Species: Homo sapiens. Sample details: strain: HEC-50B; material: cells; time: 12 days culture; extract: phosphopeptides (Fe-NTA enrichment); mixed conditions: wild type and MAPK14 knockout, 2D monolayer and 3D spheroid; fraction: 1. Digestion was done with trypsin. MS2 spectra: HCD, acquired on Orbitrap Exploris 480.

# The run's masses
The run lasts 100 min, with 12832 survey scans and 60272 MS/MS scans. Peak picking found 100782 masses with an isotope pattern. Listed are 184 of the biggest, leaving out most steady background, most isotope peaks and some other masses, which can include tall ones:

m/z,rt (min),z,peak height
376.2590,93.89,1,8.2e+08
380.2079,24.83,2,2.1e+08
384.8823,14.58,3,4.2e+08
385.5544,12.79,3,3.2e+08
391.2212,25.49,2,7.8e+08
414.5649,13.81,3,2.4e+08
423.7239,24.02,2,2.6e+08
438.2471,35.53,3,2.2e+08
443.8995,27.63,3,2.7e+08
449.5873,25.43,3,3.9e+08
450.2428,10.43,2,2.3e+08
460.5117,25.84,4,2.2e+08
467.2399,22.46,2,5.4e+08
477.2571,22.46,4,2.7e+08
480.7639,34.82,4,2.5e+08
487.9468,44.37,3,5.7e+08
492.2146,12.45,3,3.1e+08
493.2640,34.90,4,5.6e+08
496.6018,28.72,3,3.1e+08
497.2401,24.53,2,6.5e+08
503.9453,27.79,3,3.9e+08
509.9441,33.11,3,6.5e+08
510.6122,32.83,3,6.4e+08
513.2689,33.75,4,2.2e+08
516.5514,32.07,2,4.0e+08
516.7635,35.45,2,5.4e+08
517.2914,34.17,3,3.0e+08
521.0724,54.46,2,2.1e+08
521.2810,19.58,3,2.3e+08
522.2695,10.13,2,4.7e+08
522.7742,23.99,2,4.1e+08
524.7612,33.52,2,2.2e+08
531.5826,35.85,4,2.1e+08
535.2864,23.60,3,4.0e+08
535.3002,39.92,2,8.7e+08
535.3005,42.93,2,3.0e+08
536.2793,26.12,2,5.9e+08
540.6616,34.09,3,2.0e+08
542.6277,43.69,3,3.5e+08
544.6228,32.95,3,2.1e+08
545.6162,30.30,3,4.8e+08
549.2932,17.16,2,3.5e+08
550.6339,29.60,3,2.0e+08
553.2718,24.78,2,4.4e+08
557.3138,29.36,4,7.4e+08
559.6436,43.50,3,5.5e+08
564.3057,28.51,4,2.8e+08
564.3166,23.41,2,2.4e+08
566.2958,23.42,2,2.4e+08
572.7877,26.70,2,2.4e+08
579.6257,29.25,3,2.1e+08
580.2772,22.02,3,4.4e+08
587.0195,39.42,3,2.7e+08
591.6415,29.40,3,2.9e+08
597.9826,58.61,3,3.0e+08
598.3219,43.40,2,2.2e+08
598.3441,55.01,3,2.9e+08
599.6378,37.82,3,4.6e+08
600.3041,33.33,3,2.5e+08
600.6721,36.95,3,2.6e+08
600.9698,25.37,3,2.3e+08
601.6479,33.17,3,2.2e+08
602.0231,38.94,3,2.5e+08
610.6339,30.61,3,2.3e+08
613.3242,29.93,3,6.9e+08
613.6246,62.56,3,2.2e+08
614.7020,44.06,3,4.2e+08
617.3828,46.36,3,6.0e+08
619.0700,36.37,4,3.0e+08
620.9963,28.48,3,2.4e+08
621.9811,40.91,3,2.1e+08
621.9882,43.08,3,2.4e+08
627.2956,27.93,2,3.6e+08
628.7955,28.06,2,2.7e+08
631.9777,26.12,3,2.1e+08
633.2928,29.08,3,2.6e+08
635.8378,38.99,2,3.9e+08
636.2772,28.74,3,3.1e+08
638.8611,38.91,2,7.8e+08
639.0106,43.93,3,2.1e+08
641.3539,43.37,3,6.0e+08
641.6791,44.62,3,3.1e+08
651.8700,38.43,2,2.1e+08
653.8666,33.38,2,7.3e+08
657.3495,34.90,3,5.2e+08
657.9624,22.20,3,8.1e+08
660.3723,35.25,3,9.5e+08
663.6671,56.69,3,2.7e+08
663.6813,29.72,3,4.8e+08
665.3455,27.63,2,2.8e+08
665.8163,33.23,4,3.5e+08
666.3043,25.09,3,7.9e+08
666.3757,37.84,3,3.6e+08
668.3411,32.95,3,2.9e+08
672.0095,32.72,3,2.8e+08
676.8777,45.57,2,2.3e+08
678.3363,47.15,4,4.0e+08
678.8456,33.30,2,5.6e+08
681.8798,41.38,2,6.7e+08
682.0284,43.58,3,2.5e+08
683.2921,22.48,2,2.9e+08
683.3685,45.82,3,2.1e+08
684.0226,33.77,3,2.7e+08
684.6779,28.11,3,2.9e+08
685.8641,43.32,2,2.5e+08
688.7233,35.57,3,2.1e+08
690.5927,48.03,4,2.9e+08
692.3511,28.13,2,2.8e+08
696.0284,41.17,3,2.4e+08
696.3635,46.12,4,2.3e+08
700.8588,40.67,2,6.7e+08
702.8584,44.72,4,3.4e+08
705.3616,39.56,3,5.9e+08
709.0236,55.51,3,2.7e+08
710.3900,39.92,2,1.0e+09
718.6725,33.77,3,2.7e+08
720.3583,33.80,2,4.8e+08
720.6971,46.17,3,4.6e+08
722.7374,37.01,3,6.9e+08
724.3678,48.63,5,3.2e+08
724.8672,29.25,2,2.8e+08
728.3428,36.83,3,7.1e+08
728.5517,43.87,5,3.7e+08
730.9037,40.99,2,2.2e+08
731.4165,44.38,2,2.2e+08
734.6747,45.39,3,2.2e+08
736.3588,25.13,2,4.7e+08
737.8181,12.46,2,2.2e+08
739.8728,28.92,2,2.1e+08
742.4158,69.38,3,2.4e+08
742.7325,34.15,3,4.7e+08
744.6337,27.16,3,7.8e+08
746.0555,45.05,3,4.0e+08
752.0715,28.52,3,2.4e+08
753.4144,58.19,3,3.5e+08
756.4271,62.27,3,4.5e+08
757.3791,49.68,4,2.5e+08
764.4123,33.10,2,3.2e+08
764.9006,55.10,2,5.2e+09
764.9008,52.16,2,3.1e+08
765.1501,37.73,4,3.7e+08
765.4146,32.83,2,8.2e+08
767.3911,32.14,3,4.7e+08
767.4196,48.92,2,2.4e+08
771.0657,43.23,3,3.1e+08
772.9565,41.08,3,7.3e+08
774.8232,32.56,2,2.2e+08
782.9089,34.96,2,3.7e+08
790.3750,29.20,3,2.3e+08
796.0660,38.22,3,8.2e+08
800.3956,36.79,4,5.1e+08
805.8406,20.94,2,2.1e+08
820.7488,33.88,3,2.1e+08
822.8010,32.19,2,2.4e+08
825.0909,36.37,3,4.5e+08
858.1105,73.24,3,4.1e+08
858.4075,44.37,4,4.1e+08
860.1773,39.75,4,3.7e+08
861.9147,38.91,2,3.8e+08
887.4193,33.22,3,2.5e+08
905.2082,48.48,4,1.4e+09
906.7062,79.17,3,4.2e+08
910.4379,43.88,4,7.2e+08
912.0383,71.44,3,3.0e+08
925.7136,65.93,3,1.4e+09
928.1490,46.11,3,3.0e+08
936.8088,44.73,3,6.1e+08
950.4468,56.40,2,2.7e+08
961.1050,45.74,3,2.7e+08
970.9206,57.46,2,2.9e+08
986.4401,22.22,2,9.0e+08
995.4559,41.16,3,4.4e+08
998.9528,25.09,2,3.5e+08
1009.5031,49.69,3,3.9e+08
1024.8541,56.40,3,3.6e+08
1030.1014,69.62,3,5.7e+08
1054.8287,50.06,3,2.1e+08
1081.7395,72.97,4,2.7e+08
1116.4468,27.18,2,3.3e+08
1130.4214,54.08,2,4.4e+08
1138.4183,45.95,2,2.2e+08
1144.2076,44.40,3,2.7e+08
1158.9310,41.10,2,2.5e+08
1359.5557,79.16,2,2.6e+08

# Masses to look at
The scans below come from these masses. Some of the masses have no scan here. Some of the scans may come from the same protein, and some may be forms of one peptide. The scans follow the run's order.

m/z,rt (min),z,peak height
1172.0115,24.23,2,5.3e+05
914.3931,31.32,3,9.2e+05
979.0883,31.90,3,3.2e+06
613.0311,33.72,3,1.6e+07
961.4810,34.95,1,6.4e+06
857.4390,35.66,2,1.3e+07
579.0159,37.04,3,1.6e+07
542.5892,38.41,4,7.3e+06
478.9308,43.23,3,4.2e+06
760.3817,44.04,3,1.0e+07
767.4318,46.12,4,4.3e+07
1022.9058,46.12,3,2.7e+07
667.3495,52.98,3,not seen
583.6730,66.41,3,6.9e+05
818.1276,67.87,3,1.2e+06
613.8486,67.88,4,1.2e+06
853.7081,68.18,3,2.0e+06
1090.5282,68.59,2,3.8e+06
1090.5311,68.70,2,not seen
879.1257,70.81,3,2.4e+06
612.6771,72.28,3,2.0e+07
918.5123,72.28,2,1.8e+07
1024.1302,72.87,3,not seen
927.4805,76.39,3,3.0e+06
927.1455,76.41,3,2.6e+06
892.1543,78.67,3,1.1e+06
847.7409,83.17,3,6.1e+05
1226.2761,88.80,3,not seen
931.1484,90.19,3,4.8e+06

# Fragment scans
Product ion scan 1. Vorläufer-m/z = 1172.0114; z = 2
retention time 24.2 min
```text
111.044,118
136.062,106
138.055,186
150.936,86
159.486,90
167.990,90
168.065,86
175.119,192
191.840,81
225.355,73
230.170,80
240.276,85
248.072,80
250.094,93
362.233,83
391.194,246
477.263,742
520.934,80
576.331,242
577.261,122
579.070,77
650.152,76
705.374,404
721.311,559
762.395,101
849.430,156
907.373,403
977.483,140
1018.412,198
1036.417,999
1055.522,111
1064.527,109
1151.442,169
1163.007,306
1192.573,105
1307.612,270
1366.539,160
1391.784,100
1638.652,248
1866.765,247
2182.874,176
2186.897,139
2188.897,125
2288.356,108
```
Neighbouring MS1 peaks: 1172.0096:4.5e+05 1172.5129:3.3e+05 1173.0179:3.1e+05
Peak labels:
ion	m/z
y1	175.119
b1	362.233
y3	391.194
b2	477.263
b3	576.331
y5	577.261
b4	705.374
y7	721.311
b5	762.395
b6	849.430
y9	907.373
b7	977.483
y10-18	1018.412
y10	1036.417
b8	1064.527
y11	1151.442
p-18(2+)	1163.007
b9	1192.573
b10	1307.612
y13	1366.539
y16	1638.652
y18	1866.765
Proposed peptide: [TMTpro]-GDVEGSQSQDEGEGSGESER
Match probability: 0.99
Protein: Structural maintenance of chromosomes protein 3 (SMC3, Q9UQE7)

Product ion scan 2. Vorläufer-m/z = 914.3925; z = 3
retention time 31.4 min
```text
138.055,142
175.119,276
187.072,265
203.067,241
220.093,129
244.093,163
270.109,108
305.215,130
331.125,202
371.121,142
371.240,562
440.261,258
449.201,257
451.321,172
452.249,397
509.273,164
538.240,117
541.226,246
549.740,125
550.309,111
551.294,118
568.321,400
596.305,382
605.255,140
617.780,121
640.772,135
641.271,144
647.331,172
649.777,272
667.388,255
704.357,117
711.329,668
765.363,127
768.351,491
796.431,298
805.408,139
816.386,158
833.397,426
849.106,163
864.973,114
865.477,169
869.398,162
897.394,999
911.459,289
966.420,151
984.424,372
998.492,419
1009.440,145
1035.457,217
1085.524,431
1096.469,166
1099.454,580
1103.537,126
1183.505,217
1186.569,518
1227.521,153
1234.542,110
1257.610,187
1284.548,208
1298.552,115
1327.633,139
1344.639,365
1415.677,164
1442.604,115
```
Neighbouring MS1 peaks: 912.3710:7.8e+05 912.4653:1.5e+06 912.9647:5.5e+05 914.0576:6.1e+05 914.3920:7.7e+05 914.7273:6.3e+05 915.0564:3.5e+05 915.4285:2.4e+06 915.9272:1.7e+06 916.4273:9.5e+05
Peak labels:
ion	m/z
y1	175.119
int(GE)	187.072
int(SD)	203.067
int(DQ)	244.093
tag ion	305.215
int(SDQ)	331.125
y3	371.240
y4-98	440.261
b1	452.249
b2	509.273
y4	538.240
y5-98	568.321
b3	596.305
b4-64	647.331
y6-98	667.388
b5-64	704.357
b4	711.329
y6	765.363
b5	768.351
y7-98	796.431
b6-64	833.397
a6	869.398
b6	897.394
y8-98	911.459
b7-18	966.420
b7	984.424
y9-98	998.492
y8	1009.440
b8-64	1035.457
y10-98	1085.524
y9	1096.469
b8	1099.454
y10	1183.505
y11-98	1186.569
b9	1227.521
y12-98	1257.610
y11	1284.548
b10	1298.552
y13-98	1344.639
y14-98	1415.677
y13	1442.604
Proposed peptide: [TMTpro]-M[Oxidation]GSDGESDQASATSSDEVQS[Phospho]PVR at M+1
Match probability: 0.99
Protein: Cyclin-dependent kinase 16 (CDK16, Q00536)

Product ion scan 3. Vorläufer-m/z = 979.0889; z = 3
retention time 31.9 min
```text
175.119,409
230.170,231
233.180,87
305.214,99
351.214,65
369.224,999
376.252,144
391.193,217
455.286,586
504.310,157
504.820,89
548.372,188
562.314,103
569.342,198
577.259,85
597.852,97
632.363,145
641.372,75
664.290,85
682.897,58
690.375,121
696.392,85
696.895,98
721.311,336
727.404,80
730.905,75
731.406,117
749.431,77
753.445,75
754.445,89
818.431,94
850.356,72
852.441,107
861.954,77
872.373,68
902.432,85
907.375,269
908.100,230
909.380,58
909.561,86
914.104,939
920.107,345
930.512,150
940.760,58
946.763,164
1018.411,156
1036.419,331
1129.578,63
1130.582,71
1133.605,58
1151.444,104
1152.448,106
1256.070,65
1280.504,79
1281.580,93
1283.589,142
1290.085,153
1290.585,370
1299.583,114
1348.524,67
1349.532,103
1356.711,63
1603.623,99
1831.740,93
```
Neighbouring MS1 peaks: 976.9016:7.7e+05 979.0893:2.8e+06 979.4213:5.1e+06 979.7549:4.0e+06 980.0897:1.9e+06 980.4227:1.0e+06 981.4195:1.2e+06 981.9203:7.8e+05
Compared with scan 1, this peptide measures about 592.24 Da heavier. Shared peaks include that scan's y1, y3, y5, y7, y9, y10 and y11.
Peak labels:
ion	m/z
y1	175.119
tag ion	305.214
y3	391.193
b3(2+)	455.286
b4(2+)	504.820
b5(2+)	569.342
y5	577.259
b6(2+)	597.852
b7-98(2+)	632.363
y6	664.290
b8-98(2+)	696.392
b8-98(2+)+i	696.895
y7	721.311
y8	850.356
y9	907.375
b3	909.561
y10-18	1018.411
y10	1036.419
y11	1151.444
y11+i	1152.448
y13-98	1348.524
y13-98+i	1349.532
Proposed peptide: [TMTpro]-K[TMTpro]GDVEGS[Phospho]QS[Phospho]QDEGEGSGESER
Match probability: 0.99
Protein: Structural maintenance of chromosomes protein 3 (SMC3, Q9UQE7)

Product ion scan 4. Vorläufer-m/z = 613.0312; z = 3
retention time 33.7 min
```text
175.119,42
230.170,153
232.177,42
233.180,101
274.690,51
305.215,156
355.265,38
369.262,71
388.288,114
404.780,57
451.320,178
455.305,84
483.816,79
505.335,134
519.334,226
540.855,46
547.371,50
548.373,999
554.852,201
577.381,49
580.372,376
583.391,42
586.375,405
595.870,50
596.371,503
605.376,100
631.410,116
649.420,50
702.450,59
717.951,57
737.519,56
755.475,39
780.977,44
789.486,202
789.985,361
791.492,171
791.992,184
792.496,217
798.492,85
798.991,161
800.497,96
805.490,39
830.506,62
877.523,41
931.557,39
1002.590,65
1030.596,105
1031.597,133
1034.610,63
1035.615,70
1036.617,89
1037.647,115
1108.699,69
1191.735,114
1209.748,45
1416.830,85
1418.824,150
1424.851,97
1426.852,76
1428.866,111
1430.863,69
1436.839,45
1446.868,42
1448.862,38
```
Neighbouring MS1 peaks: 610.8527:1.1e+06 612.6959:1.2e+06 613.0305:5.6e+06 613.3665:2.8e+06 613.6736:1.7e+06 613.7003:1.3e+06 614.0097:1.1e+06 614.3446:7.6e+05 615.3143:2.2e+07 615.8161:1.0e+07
Peak labels:
ion	m/z
y2(2+)	274.690
tag ion	305.215
b1(2+)	369.262
b2(2+)	404.780
y1	451.320
b3(2+)	455.305
b4(2+)	483.816
b5(2+)	519.334
y2	548.373
b6(2+)	554.852
p-98(3+)	580.372
b7-98(2+)	596.371
y3-98	631.410
y4-98	702.450
b1	737.519
y6-98	830.506
y7-98	931.557
y8-98	1002.590
b6	1108.699
b7-98	1191.735
Proposed peptide: [TMTpro]-K[TMTpro]ATGAAT[Phospho]PK[TMTpro]
Match probability: 0.99
Protein: Histone H1.4 (H1-4, P10412)

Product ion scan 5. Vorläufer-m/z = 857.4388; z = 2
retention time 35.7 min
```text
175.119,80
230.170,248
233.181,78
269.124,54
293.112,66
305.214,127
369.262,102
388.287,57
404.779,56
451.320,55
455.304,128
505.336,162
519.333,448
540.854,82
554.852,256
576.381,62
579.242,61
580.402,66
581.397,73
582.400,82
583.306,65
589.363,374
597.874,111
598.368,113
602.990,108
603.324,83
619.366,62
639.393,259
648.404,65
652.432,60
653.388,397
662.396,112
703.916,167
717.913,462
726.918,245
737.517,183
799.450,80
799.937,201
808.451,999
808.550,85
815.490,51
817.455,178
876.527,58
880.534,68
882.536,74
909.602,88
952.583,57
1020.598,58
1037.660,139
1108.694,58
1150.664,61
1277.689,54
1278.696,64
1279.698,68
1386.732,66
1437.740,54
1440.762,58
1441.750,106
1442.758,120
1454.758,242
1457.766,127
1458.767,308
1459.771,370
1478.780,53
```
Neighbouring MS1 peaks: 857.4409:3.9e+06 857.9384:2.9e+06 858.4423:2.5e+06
Peak labels:
ion	m/z
y2-18	293.112
tag ion	305.214
b4(2+)	519.333
b5(2+)	554.852
y5-98	579.242
b6-98(2+)	589.363
b7-98(2+)	653.388
b8-98(2+)	717.913
b1	737.517
p-98(2+)	808.451
b2	808.550
b3	909.602
b4	1037.660
b5	1108.694
b7-17	1386.732
Proposed peptide: [TMTpro]-K[TMTpro]ATQAS[Phospho]QEY
Match probability: 0.90
Alternative assignments: [TMTpro]-K[TMTpro]ATQASQEY[Phospho] [0.10]
Same sequence; the site is what is uncertain.
Protein: Histone H2AX (H2AX, P16104)

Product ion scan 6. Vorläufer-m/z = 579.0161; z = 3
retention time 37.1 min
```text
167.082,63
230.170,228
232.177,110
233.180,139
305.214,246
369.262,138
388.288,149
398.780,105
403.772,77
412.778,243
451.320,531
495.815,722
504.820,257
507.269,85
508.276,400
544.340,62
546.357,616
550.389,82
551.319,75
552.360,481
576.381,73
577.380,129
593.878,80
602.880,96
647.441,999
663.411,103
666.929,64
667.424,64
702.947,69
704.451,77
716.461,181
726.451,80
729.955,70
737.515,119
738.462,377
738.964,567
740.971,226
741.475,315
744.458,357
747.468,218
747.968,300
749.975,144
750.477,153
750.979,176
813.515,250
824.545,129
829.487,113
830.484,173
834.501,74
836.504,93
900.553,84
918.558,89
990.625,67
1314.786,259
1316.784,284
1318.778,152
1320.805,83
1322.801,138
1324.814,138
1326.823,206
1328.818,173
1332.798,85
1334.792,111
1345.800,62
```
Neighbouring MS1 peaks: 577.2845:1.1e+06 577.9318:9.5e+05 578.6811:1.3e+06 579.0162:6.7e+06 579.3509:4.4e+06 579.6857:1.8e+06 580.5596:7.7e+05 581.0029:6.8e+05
Peak labels:
ion	m/z
tag ion	305.214
b1(2+)	369.262
b2-18(2+)	403.772
b2(2+)	412.778
y1	451.320
b4-98(2+)	495.815
b5-98(2+)	544.340
p-98(3+)	546.357
y2	550.389
b6-98(2+)	593.878
y3	647.441
y4-98	716.461
b1	737.515
y5-98	813.515
b2	824.545
y6-98	900.553
b4-98	990.625
Proposed peptide: [TMTpro]-K[TMTpro]SPS[Phospho]PVK[TMTpro]
Match probability: 0.90
Protein: Zinc finger protein 532 (ZNF532, Q9HCE3)

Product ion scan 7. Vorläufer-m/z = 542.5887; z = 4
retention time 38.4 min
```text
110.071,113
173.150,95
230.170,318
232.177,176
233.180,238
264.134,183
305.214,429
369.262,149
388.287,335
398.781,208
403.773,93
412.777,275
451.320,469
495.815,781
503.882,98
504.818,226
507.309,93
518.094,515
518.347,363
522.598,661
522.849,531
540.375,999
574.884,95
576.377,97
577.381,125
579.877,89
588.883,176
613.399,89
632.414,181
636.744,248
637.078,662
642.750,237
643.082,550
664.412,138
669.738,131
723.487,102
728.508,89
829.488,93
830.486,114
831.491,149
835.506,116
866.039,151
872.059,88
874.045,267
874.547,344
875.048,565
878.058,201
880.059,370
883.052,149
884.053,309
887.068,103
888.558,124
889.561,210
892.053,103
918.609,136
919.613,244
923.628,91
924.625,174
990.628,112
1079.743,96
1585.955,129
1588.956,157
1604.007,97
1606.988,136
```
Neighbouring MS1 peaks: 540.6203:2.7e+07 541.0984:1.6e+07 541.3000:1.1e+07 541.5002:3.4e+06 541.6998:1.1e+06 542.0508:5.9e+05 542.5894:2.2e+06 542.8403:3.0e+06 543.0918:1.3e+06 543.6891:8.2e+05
Against scan 6, this peptide measures about 432.30 Da heavier. Recurring here: scan 6's b1(2+), b2(2+) and y1. Moved by the same mass: scan 6's y3 to 1079.743 (y4 here).
Peak labels:
ion	m/z
tag ion	305.214
b1(2+)	369.262
b2-18(2+)	403.773
b2(2+)	412.777
y1	451.320
b4-98(2+)	495.815
p-98(4+)	518.094
p-98(4+)+i	518.347
y4(2+)	540.375
y5-98(2+)	574.884
b4-98	990.628
y4	1079.743
Proposed peptide: [TMTpro]-K[TMTpro]SPS[Phospho]PVK[TMTpro]K[TMTpro]
Match probability: 0.80
Alternative assignments: [TMTpro]-K[TMTpro]S[Phospho]PSPVK[TMTpro]K[TMTpro] [0.20]
Same sequence; the site is what is uncertain.
Protein: Zinc finger protein 532 (ZNF532, Q9HCE3)

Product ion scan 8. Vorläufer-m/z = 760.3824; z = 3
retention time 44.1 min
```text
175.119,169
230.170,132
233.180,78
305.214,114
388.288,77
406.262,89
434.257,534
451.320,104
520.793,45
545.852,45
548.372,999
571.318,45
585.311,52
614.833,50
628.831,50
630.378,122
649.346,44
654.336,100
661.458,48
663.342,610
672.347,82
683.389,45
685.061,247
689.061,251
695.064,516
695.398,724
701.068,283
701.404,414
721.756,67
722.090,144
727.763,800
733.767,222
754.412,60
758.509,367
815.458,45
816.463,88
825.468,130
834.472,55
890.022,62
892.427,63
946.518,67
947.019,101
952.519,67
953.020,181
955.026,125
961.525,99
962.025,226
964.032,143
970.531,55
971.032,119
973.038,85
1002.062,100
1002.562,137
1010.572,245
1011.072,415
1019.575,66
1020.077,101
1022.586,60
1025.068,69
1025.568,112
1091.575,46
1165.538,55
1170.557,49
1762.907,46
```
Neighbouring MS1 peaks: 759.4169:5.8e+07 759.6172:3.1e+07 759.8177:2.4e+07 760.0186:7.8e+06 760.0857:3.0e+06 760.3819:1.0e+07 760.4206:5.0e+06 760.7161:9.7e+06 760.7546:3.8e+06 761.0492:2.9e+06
Peak labels:
ion	m/z
tag ion	305.214
a1	406.262
b1	434.257
y1	451.320
b7-98(2+)	520.793
y2	548.372
b8-98(2+)	585.311
b9-98(2+)	628.831
b3	630.378
y8(2+)	649.346
y3	661.458
y4	758.509
b5	815.458
Proposed peptide: [TMTpro]-EPVANS[Phospho]RESS[Phospho]PLPK[TMTpro]
Match probability: 0.95
Protein: Zinc finger protein 532 (ZNF532, Q9HCE3)

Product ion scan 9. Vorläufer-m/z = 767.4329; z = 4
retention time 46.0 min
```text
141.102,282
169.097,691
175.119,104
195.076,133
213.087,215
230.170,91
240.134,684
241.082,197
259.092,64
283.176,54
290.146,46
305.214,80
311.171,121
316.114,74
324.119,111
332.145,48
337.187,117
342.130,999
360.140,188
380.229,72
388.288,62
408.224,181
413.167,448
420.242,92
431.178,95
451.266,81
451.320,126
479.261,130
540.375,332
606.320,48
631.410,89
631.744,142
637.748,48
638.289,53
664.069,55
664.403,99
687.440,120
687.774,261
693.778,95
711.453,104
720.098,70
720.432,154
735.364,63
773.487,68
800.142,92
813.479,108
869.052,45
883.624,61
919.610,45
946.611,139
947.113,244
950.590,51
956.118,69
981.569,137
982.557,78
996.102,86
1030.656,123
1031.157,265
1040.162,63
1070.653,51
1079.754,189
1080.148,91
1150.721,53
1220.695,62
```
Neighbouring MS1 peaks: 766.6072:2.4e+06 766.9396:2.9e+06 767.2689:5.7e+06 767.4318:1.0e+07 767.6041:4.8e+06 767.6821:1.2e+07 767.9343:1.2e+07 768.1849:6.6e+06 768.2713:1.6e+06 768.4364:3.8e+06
Peak labels:
ion	m/z
int(APA)	240.134
b2-18	241.082
b2	259.092
tag ion	305.214
int(APAA)	311.171
a3	332.145
int(PAAP)	337.187
b3-18	342.130
b3	360.140
int(PAAPA)	408.224
b4-18	413.167
b4	431.178
y1	451.320
int(PAAPAA)	479.261
y4(2+)	540.375
y9(3+)	664.069
y9(3+)+i	664.403
y11(3+)	720.098
y11(3+)+i	720.432
y2	883.624
y9-98(2+)	946.611
y9-98(2+)+i	947.113
y11-98(2+)	1030.656
y11-98(2+)+i	1031.157
Proposed peptide: [Acetyl]-SETAPAAPAAPAPAEK[TMTpro]T[Phospho]PVK[TMTpro]K[TMTpro]
Match probability: 0.90
Protein: Histone H1.4 (H1-4, P10412)

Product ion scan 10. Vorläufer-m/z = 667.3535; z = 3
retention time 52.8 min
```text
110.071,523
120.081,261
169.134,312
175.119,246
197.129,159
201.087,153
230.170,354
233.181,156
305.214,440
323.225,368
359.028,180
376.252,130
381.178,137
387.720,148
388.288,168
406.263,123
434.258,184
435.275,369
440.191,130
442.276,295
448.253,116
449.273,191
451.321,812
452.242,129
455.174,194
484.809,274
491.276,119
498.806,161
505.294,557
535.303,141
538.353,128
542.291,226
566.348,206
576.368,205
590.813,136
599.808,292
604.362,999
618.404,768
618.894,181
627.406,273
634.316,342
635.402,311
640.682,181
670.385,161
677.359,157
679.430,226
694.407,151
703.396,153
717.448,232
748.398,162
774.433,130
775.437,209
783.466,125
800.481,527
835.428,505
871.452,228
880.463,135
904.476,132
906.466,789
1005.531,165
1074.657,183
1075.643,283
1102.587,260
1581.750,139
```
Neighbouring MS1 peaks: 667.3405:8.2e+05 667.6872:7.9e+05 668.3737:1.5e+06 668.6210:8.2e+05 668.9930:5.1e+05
Peak labels:
ion	m/z
y1	175.119
tag ion	305.214
a1	406.263
b1	434.258
y4	448.253
b2	505.294
a3	576.368
b3	604.362
y6	677.359
b4	717.448
y7	748.398
b5-98	800.481
y8	835.428
y9	906.466
y10	1005.531
y11	1102.587
Proposed peptide: [TMTpro]-EAVIT[Phospho]PVASATQSVSR
Match probability: 0.99
Protein: Retinoblastoma-like protein 1 (RBL1, P28749)

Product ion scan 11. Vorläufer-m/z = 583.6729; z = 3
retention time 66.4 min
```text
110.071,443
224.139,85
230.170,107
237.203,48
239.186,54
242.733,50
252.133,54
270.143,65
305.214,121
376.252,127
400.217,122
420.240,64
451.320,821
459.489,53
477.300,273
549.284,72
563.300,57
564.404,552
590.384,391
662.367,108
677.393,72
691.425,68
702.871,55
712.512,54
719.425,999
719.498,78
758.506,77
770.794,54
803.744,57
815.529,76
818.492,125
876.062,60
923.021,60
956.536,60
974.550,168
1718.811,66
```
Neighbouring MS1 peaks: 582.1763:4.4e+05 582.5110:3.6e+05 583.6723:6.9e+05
Peak labels:
ion	m/z
tag ion	305.214
b1	376.252
y1	451.320
b2	477.300
y2	564.404
b3	590.384
b4	719.425
b5	818.492
b7-98	974.550
Proposed peptide: [TMTpro]-ATLEVS[Phospho]SIIK[TMTpro]
Match probability: 0.50
Alternative assignments: [TMTpro]-ATLEVSS[Phospho]IIK[TMTpro] [0.45]
Same sequence; the site is what is uncertain.
Protein: ADP-ribosylation factor GTPase-activating protein 3 (ARFGAP3, Q9NP61)

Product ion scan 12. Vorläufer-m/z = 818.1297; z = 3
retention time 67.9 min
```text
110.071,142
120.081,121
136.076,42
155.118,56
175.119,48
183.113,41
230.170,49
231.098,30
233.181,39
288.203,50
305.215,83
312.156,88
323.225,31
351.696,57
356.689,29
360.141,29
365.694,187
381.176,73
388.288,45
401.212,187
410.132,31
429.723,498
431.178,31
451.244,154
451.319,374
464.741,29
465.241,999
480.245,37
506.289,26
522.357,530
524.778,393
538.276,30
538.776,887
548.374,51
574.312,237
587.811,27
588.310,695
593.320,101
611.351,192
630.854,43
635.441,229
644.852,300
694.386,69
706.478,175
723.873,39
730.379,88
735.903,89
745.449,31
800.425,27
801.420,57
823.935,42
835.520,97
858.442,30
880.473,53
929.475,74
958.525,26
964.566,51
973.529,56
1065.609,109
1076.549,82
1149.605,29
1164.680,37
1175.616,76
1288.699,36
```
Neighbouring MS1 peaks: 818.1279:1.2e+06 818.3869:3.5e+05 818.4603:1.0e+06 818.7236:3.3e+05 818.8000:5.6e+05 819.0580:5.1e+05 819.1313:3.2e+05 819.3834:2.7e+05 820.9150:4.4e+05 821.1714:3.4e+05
Peak labels:
ion	m/z
immonium H	110.071
immonium F	120.081
int(TE)	231.098
tag ion	305.215
b4-18(2+)	356.689
int(TEE)	360.141
b4(2+)	365.694
b5(2+)	401.212
b6(2+)	429.723
int(TEEA)	431.178
y1	451.319
b7(2+)	465.241
b2	506.289
y2	522.357
b8(2+)	538.776
b9(2+)	588.310
b3	593.320
y3	635.441
b10(2+)	644.852
b11(2+)	694.386
y4	706.478
b4	730.379
b12-18(2+)	735.903
b13-18(2+)	800.425
b5	801.420
y5	835.520
b6	858.442
b7	929.475
y6	964.566
y7	1065.609
b8	1076.549
y8	1164.680
b9	1175.616
b10	1288.699
Proposed peptide: [TMTpro]-NSSHAGAFVIVTEEAIAK[TMTpro]
Match probability: 0.99
Protein: Alanine--tRNA ligase, cytoplasmic (AARS1, P49588)

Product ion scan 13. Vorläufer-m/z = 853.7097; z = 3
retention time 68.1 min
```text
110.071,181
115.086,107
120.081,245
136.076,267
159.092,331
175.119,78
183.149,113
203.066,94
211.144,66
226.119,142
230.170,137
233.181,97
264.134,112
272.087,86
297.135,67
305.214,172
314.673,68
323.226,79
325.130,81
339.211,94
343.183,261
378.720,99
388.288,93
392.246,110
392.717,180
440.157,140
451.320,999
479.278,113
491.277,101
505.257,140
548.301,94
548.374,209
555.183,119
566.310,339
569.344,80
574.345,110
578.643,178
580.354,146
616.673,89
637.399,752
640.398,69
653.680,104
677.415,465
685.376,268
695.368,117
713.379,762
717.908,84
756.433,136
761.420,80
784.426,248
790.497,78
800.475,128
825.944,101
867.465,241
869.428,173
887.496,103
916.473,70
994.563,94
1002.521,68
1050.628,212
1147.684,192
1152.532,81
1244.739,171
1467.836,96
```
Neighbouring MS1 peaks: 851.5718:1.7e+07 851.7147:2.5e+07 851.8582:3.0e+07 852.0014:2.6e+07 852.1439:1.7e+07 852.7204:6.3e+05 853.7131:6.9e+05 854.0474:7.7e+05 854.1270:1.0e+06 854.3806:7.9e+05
Peak labels:
ion	m/z
immonium F	120.081
immonium Y	136.076
immonium W	159.092
int(DS)	203.066
tag ion	305.214
b1	392.246
y1	451.320
b2	479.278
b3-18	548.301
b3	566.310
y2	637.399
b4-18	695.368
b4	713.379
b6-98	869.428
y4	887.496
y5	1002.521
Proposed peptide: [TMTpro]-SSSFSS[Phospho]WDDSSDSYWK[TMTpro]
Match probability: 0.55
Alternative assignments: [TMTpro]-SSSFS[Phospho]SWDDSSDSYWK[TMTpro] [0.30]; [TMTpro]-SSSFSSWDDS[Phospho]SDSYWK[TMTpro] [0.05]; [TMTpro]-SSSFSSWDDSS[Phospho]DSYWK[TMTpro] [0.05]
Same sequence; the site is what is uncertain.
Protein: ADP-ribosylation factor GTPase-activating protein 3 (ARFGAP3, Q9NP61)

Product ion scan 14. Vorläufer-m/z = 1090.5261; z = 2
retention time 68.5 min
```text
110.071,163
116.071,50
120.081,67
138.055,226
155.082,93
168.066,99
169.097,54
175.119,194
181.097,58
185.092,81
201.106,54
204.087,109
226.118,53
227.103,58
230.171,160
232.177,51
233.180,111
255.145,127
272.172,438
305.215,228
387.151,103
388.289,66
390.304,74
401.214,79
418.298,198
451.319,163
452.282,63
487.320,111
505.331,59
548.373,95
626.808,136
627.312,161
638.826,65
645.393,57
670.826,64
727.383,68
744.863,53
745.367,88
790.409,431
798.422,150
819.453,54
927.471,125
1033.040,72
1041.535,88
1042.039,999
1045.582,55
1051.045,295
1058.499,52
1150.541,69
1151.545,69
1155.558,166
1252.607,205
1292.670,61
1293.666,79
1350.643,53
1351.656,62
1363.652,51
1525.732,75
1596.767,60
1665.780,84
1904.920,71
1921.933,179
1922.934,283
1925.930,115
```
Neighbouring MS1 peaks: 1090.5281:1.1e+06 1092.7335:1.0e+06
Peak labels:
ion	m/z
immonium F	120.081
y1	175.119
y2-17	255.145
y2	272.172
tag ion	305.215
a1	390.304
y3	401.214
b1	418.298
b2-18	487.320
b2	505.331
a3	548.373
b4-98	645.393
y6	790.409
b6-98	819.453
p-98(2+)	1041.535
y10	1150.541
y10+i	1151.545
b11-98	1292.670
b11-98+i	1293.666
y12	1350.643
y12+i	1351.656
Proposed peptide: [TMTpro]-LSAS[Phospho]SSISSADLFEEPR
Match probability: 0.55
Alternative assignments: [TMTpro]-LSASS[Phospho]SISSADLFEEPR [0.35]
Same sequence; the site is what is uncertain.
Protein: ADP-ribosylation factor GTPase-activating protein 3 (ARFGAP3, Q9NP61)

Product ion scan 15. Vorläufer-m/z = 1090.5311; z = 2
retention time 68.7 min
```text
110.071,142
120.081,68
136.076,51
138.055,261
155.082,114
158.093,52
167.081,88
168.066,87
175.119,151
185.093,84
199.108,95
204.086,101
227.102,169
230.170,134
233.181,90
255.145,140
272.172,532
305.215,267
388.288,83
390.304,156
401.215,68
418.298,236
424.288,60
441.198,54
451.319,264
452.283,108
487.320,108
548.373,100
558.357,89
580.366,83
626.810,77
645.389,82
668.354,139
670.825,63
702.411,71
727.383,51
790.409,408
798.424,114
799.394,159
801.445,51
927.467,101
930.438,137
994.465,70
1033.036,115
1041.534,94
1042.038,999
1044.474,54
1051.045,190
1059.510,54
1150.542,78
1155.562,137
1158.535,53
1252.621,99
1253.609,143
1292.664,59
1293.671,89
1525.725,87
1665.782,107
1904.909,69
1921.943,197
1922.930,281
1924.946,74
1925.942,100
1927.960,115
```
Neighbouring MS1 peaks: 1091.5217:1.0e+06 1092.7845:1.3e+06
Peak labels:
ion	m/z
immonium F	120.081
y1-17	158.093
y1	175.119
y2-17	255.145
y2	272.172
tag ion	305.215
a1	390.304
y3	401.215
b1	418.298
b2-98	487.320
b3-98	558.357
b4-98	645.389
y6	790.409
p-98(2+)	1041.534
y10	1150.542
b11-98	1292.664
b11-98+i	1293.671
Proposed peptide: [TMTpro]-LS[Phospho]ASSSISSADLFEEPR
Match probability: 0.80
Alternative assignments: [TMTpro]-LSAS[Phospho]SSISSADLFEEPR [0.10]
Same sequence; the site is what is uncertain.
Protein: ADP-ribosylation factor GTPase-activating protein 3 (ARFGAP3, Q9NP61)

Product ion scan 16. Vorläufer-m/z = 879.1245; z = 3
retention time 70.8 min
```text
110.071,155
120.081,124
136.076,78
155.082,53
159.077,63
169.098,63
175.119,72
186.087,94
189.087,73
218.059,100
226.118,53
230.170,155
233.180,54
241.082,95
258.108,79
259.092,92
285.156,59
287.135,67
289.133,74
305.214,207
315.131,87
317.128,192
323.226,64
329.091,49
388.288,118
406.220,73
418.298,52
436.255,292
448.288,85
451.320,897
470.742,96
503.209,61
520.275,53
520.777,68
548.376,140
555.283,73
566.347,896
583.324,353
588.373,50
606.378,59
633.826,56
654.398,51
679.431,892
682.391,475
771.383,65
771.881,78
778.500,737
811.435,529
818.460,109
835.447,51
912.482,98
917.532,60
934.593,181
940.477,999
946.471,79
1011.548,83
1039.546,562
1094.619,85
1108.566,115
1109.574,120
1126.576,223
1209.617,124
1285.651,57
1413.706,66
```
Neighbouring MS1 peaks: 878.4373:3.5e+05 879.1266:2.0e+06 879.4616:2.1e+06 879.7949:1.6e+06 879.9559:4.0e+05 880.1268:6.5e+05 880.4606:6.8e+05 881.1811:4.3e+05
Peak labels:
ion	m/z
immonium F	120.081
int(TG)	159.077
int(GQ)	186.087
int(ST)	189.087
int(C[Carbamidomethyl]G)	218.059
int(EE-18)	241.082
int(QE)	258.108
int(EE)	259.092
int(TGQ)	287.135
tag ion	305.214
int(GQE)	315.131
int(C[Carbamidomethyl]GV)	317.128
b1	436.255
y1	451.320
y2	566.347
b2	583.324
a3	654.398
y3	679.431
b3	682.391
y4	778.500
b4	811.435
a5	912.482
y6	934.593
b5	940.477
a6	1011.548
b6	1039.546
y7	1094.619
b7-18	1108.566
b7-18+i	1109.574
b7	1126.576
b8-18	1209.617
Proposed peptide: [TMTpro]-MFVEEVSTGQEC[Carbamidomethyl]GVVLDK[TMTpro]
Match probability: 0.99
Protein: Alanine--tRNA ligase, cytoplasmic (AARS1, P49588)

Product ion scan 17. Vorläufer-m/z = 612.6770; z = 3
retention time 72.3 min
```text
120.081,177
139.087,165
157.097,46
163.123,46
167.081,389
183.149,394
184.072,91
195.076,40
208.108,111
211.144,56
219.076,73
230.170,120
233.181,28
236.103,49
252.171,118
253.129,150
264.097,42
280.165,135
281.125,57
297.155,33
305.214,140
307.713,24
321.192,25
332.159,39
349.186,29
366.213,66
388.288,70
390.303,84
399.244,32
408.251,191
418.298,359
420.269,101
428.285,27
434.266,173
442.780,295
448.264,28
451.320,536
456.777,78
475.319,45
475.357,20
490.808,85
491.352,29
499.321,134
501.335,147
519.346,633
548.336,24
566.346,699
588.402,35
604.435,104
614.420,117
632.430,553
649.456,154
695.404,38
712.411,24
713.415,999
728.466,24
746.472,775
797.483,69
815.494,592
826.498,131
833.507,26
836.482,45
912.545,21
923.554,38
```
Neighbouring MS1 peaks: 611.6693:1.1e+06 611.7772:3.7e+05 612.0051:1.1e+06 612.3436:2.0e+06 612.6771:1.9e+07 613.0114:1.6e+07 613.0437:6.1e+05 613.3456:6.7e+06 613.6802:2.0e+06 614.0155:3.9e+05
Peak labels:
ion	m/z
immonium F	120.081
int(PI-28)	183.149
int(PI)	211.144
tag ion	305.214
a1	390.303
b1	418.298
y1	451.320
a2	491.352
b2-18	501.335
b2	519.346
y2-18	548.336
y2	566.346
a3	604.435
b3-18	614.420
b3	632.430
y3-18	695.404
y3	713.415
b4-18	728.466
b4	746.472
b5-98	815.494
y4	826.498
b6-98	912.545
y5	923.554
Proposed peptide: [TMTpro]-LTLNS[Phospho]PIFDK[TMTpro]
Match probability: 0.99
Protein: Cyclin-dependent kinase 16 (CDK16, Q00536)

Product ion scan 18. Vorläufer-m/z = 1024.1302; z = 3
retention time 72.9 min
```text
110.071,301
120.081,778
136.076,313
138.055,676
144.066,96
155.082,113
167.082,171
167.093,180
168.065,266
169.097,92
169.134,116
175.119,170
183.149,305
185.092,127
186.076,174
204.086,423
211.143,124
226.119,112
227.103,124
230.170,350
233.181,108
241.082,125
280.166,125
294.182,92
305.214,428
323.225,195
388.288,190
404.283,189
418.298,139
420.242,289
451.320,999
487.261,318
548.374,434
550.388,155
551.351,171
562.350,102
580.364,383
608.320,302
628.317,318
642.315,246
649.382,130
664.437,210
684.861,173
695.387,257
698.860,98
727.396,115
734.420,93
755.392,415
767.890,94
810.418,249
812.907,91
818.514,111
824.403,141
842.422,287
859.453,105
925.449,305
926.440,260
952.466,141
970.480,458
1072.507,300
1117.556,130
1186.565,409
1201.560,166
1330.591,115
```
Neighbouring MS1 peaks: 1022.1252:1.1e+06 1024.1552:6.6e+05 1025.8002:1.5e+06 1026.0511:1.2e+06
Peak labels:
ion	m/z
immonium F	120.081
int(PI-28)	183.149
int(PI)	211.143
tag ion	305.214
b1	420.242
y1	451.320
y2-18	562.350
y2	580.364
b3	608.320
y3	695.387
a4	727.396
b4	755.392
y4	810.418
b5-18	824.403
b5	842.422
y5	925.449
b6-18	952.466
b6	970.480
y6	1072.507
b7	1117.556
b8-98	1186.565
y7	1201.560
y8	1330.591
Proposed peptide: [TMTpro]-DSTFSQFS[Phospho]PISSAEEFDDDEK[TMTpro] at M+1
Match probability: 0.99
Protein: Zinc finger protein 532 (ZNF532, Q9HCE3)

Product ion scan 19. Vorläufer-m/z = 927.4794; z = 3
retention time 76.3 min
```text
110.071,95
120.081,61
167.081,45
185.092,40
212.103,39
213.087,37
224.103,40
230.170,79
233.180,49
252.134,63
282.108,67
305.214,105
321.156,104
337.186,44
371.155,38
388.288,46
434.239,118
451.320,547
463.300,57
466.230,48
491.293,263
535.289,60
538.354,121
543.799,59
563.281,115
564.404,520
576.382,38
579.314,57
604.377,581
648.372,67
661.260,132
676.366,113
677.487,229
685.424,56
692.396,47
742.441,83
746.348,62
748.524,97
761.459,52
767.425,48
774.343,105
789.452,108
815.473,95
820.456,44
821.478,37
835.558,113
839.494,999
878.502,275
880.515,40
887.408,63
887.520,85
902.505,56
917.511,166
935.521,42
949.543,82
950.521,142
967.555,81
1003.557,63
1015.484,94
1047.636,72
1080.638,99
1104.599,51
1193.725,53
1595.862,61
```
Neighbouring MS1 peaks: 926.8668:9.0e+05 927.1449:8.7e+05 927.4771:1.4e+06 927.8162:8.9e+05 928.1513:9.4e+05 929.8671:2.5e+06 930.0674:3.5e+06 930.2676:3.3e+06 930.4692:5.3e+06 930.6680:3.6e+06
Peak labels:
ion	m/z
tag ion	305.214
int(PDSA)	371.155
y1	451.320
a1	463.300
b1	491.293
y2	564.404
a2	576.382
b2	604.377
y3	677.487
y4	748.524
b4	815.473
y5	835.558
b5	902.505
b6	1003.557
y7	1047.636
b7	1104.599
Proposed peptide: [TMTpro]-WLPNSTTTC[Carbamidomethyl]SLS[Phospho]PDSAILK[TMTpro] at M+1
Match probability: 0.65
Alternative assignments: [TMTpro]-WLPNSTTTC[Carbamidomethyl]S[Phospho]LSPDSAILK[TMTpro] at M+1 [0.20]; [TMTpro]-WLPNSTTT[Phospho]C[Carbamidomethyl]SLSPDSAILK[TMTpro] at M+1 [0.05]; [TMTpro]-WLPNSTT[Phospho]TC[Carbamidomethyl]SLSPDSAILK[TMTpro] at M+1 [0.05]
Same sequence; the site is what is uncertain.
Protein: Zinc finger protein 827 (ZNF827, Q17R98)

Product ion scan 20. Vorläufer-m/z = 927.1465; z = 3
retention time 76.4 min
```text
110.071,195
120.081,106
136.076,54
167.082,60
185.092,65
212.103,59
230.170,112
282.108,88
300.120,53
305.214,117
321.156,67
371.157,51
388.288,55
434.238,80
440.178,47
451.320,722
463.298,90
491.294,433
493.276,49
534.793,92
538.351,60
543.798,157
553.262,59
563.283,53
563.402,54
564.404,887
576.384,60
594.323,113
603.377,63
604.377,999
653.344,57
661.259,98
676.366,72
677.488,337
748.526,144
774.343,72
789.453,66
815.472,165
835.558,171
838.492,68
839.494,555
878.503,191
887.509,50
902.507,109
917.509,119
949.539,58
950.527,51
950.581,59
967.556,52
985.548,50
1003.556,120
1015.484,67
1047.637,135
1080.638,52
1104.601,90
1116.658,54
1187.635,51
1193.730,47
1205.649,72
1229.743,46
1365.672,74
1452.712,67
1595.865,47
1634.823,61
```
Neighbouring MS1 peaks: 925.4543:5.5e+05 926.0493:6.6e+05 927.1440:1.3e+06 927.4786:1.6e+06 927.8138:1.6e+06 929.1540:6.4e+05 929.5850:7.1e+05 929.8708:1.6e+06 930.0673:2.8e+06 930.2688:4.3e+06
Peak labels:
ion	m/z
int(PN)	212.103
int(PDS-18)	282.108
int(PDS)	300.120
tag ion	305.214
int(PDSA)	371.157
y1	451.320
a1	463.298
b1	491.294
y2	564.404
a2	576.384
b2	604.377
y3	677.488
y4	748.526
b4	815.472
y5	835.558
b5	902.507
y6	950.581
b6-18	985.548
b6	1003.556
y7	1047.637
b7	1104.601
y8-98	1116.658
b8-18	1187.635
b8	1205.649
y9-98	1229.743
b9	1365.672
b10	1452.712
b12-98	1634.823
Proposed peptide: [TMTpro]-WLPNSTTTC[Carbamidomethyl]SLS[Phospho]PDSAILK[TMTpro]
Match probability: 0.98
Protein: Zinc finger protein 827 (ZNF827, Q17R98)

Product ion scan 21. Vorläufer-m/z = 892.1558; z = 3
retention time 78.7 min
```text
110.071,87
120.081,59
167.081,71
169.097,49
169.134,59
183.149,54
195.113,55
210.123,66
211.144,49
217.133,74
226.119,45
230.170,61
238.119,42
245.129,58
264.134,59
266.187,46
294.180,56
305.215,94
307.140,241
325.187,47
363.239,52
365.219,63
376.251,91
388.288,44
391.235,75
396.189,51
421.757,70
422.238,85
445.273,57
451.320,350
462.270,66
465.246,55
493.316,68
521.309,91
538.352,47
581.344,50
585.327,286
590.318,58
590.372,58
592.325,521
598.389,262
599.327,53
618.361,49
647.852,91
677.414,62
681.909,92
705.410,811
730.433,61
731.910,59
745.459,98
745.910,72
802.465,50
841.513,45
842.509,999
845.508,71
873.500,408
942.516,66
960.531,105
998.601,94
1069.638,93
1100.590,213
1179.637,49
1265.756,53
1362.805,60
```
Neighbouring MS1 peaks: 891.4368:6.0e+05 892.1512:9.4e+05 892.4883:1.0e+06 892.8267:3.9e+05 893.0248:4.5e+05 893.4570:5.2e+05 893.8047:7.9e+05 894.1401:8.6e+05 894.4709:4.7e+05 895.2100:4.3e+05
Peak labels: nothing assigned
Proposed peptide: unknown

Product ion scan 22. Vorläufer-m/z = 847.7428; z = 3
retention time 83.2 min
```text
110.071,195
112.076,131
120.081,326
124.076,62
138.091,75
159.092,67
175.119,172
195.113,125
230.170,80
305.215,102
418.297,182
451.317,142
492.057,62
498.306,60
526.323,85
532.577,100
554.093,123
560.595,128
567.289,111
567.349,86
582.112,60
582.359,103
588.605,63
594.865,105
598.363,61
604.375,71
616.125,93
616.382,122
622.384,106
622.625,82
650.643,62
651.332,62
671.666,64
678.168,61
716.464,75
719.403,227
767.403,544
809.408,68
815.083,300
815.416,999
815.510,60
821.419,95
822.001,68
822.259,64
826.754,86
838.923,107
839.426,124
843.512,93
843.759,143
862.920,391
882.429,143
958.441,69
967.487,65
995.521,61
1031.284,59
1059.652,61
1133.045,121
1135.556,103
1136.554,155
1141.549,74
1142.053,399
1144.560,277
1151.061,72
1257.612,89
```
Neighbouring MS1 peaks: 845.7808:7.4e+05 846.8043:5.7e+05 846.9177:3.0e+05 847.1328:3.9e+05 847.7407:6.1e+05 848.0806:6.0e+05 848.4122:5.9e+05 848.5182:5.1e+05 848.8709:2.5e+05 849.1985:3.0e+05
Peak labels:
ion	m/z
immonium F	120.081
immonium W	159.092
y1	175.119
tag ion	305.215
b1	418.297
y5	567.289
b2	604.375
b9-98(2+)	651.332
b3	719.403
y7	767.403
p-98(3+)	815.083
b12-98(2+)	838.923
b12-98(2+)+i	839.426
y16-98(2+)	862.920
y8	882.429
b15-98(2+)	967.487
y9	995.521
y11	1257.612
Proposed peptide: [TMTpro]-IWDANGS[Phospho]RDFLDSLGFSTR
Match probability: 0.99
Protein: Thymidylate synthase (TYMS, P04818)

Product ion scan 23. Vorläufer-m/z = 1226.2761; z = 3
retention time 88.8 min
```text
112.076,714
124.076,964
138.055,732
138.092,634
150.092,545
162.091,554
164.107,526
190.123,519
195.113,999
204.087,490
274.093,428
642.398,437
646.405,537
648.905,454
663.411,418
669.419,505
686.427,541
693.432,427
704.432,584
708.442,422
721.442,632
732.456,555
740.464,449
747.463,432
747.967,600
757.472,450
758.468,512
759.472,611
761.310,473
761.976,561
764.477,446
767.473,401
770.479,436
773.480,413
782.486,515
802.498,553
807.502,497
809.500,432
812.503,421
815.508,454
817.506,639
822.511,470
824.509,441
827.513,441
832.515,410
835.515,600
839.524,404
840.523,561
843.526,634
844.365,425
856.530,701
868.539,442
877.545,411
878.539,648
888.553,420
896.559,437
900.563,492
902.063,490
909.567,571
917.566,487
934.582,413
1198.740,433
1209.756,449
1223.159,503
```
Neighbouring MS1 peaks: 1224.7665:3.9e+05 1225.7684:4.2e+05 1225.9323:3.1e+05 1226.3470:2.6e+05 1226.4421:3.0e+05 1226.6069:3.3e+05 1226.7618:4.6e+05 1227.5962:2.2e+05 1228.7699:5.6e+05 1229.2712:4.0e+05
Peak labels: nothing assigned
Proposed peptide: none found

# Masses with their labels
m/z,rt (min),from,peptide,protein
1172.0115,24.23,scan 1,[TMTpro]-GDVEGSQSQDEGEGSGESER,SMC3
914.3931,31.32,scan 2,[TMTpro]-M[Oxidation]GSDGESDQASATSSDEVQS[Phospho]PVR at M+1,CDK16
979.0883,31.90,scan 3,[TMTpro]-K[TMTpro]GDVEGS[Phospho]QS[Phospho]QDEGEGSGESER,SMC3
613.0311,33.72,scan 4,[TMTpro]-K[TMTpro]ATGAAT[Phospho]PK[TMTpro],H1-4
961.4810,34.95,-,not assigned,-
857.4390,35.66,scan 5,[TMTpro]-K[TMTpro]ATQAS[Phospho]QEY (site uncertain),H2AX
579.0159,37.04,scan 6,[TMTpro]-K[TMTpro]SPS[Phospho]PVK[TMTpro],ZNF532
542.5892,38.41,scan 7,[TMTpro]-K[TMTpro]SPS[Phospho]PVK[TMTpro]K[TMTpro] (site uncertain),ZNF532
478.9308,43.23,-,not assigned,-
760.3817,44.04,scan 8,[TMTpro]-EPVANS[Phospho]RESS[Phospho]PLPK[TMTpro],ZNF532
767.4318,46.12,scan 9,[Acetyl]-SETAPAAPAAPAPAEK[TMTpro]T[Phospho]PVK[TMTpro]K[TMTpro],H1-4
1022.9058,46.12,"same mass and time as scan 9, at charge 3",[Acetyl]-SETAPAAPAAPAPAEK[TMTpro]T[Phospho]PVK[TMTpro]K[TMTpro],H1-4
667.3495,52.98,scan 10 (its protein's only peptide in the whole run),[TMTpro]-EAVIT[Phospho]PVASATQSVSR,RBL1 (rests on one peptide)
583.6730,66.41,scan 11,[TMTpro]-ATLEVS[Phospho]SIIK[TMTpro] (site uncertain),ARFGAP3
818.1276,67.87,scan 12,[TMTpro]-NSSHAGAFVIVTEEAIAK[TMTpro],AARS1
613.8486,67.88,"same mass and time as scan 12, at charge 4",[TMTpro]-NSSHAGAFVIVTEEAIAK[TMTpro],AARS1
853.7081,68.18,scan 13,[TMTpro]-SSSFSS[Phospho]WDDSSDSYWK[TMTpro] (site uncertain),ARFGAP3
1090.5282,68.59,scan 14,[TMTpro]-LSAS[Phospho]SSISSADLFEEPR (site uncertain),ARFGAP3
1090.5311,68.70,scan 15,[TMTpro]-LS[Phospho]ASSSISSADLFEEPR (site uncertain),ARFGAP3
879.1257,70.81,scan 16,[TMTpro]-MFVEEVSTGQEC[Carbamidomethyl]GVVLDK[TMTpro],AARS1
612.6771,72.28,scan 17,[TMTpro]-LTLNS[Phospho]PIFDK[TMTpro],CDK16
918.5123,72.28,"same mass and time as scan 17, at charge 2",[TMTpro]-LTLNS[Phospho]PIFDK[TMTpro],CDK16
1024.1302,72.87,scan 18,[TMTpro]-DSTFSQFS[Phospho]PISSAEEFDDDEK[TMTpro] at M+1,ZNF532
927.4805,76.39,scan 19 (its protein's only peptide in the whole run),[TMTpro]-WLPNSTTTC[Carbamidomethyl]SLS[Phospho]PDSAILK[TMTpro] at M+1 (site uncertain),ZNF827 (rests on one peptide)
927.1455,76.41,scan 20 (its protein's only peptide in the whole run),[TMTpro]-WLPNSTTTC[Carbamidomethyl]SLS[Phospho]PDSAILK[TMTpro],ZNF827 (rests on one peptide)
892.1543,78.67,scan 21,not assigned,-
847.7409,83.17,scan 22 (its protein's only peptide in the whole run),[TMTpro]-IWDANGS[Phospho]RDFLDSLGFSTR,TYMS (rests on one peptide)
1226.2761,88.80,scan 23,not assigned,-
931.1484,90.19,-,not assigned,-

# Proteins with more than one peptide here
- Scans 1 and 3: 2 peptides of Structural maintenance of chromosomes protein 3 (SMC3, Q9UQE7). These scans cover residues 1059-1079 of its 1217 residues.
- Scans 2 and 17: 2 peptides of Cyclin-dependent kinase 16 (CDK16, Q00536). These scans cover residues 76-98 and 134-143 of its 496 residues.
- Scans 4 and 9: 2 peptides of Histone H1.4 (H1-4, P10412). These scans cover residues 2-22 and 140-148 of its 219 residues.
- Scans 6, 7, 8 and 18: 4 peptides of Zinc finger protein 532 (ZNF532, Q9HCE3). These scans cover residues 123-143, 289-302 and 1006-1013 of its 1301 residues.
- Scans 11, 13, 14 and 15: 3 peptides of ADP-ribosylation factor GTPase-activating protein 3 (ARFGAP3, Q9NP61). These scans cover residues 206-215, 365-380 and 450-466 of its 516 residues.
- Scans 12 and 16: 2 peptides of Alanine--tRNA ligase, cytoplasmic (AARS1, P49588). These scans cover residues 514-531 and 730-747 of its 968 residues.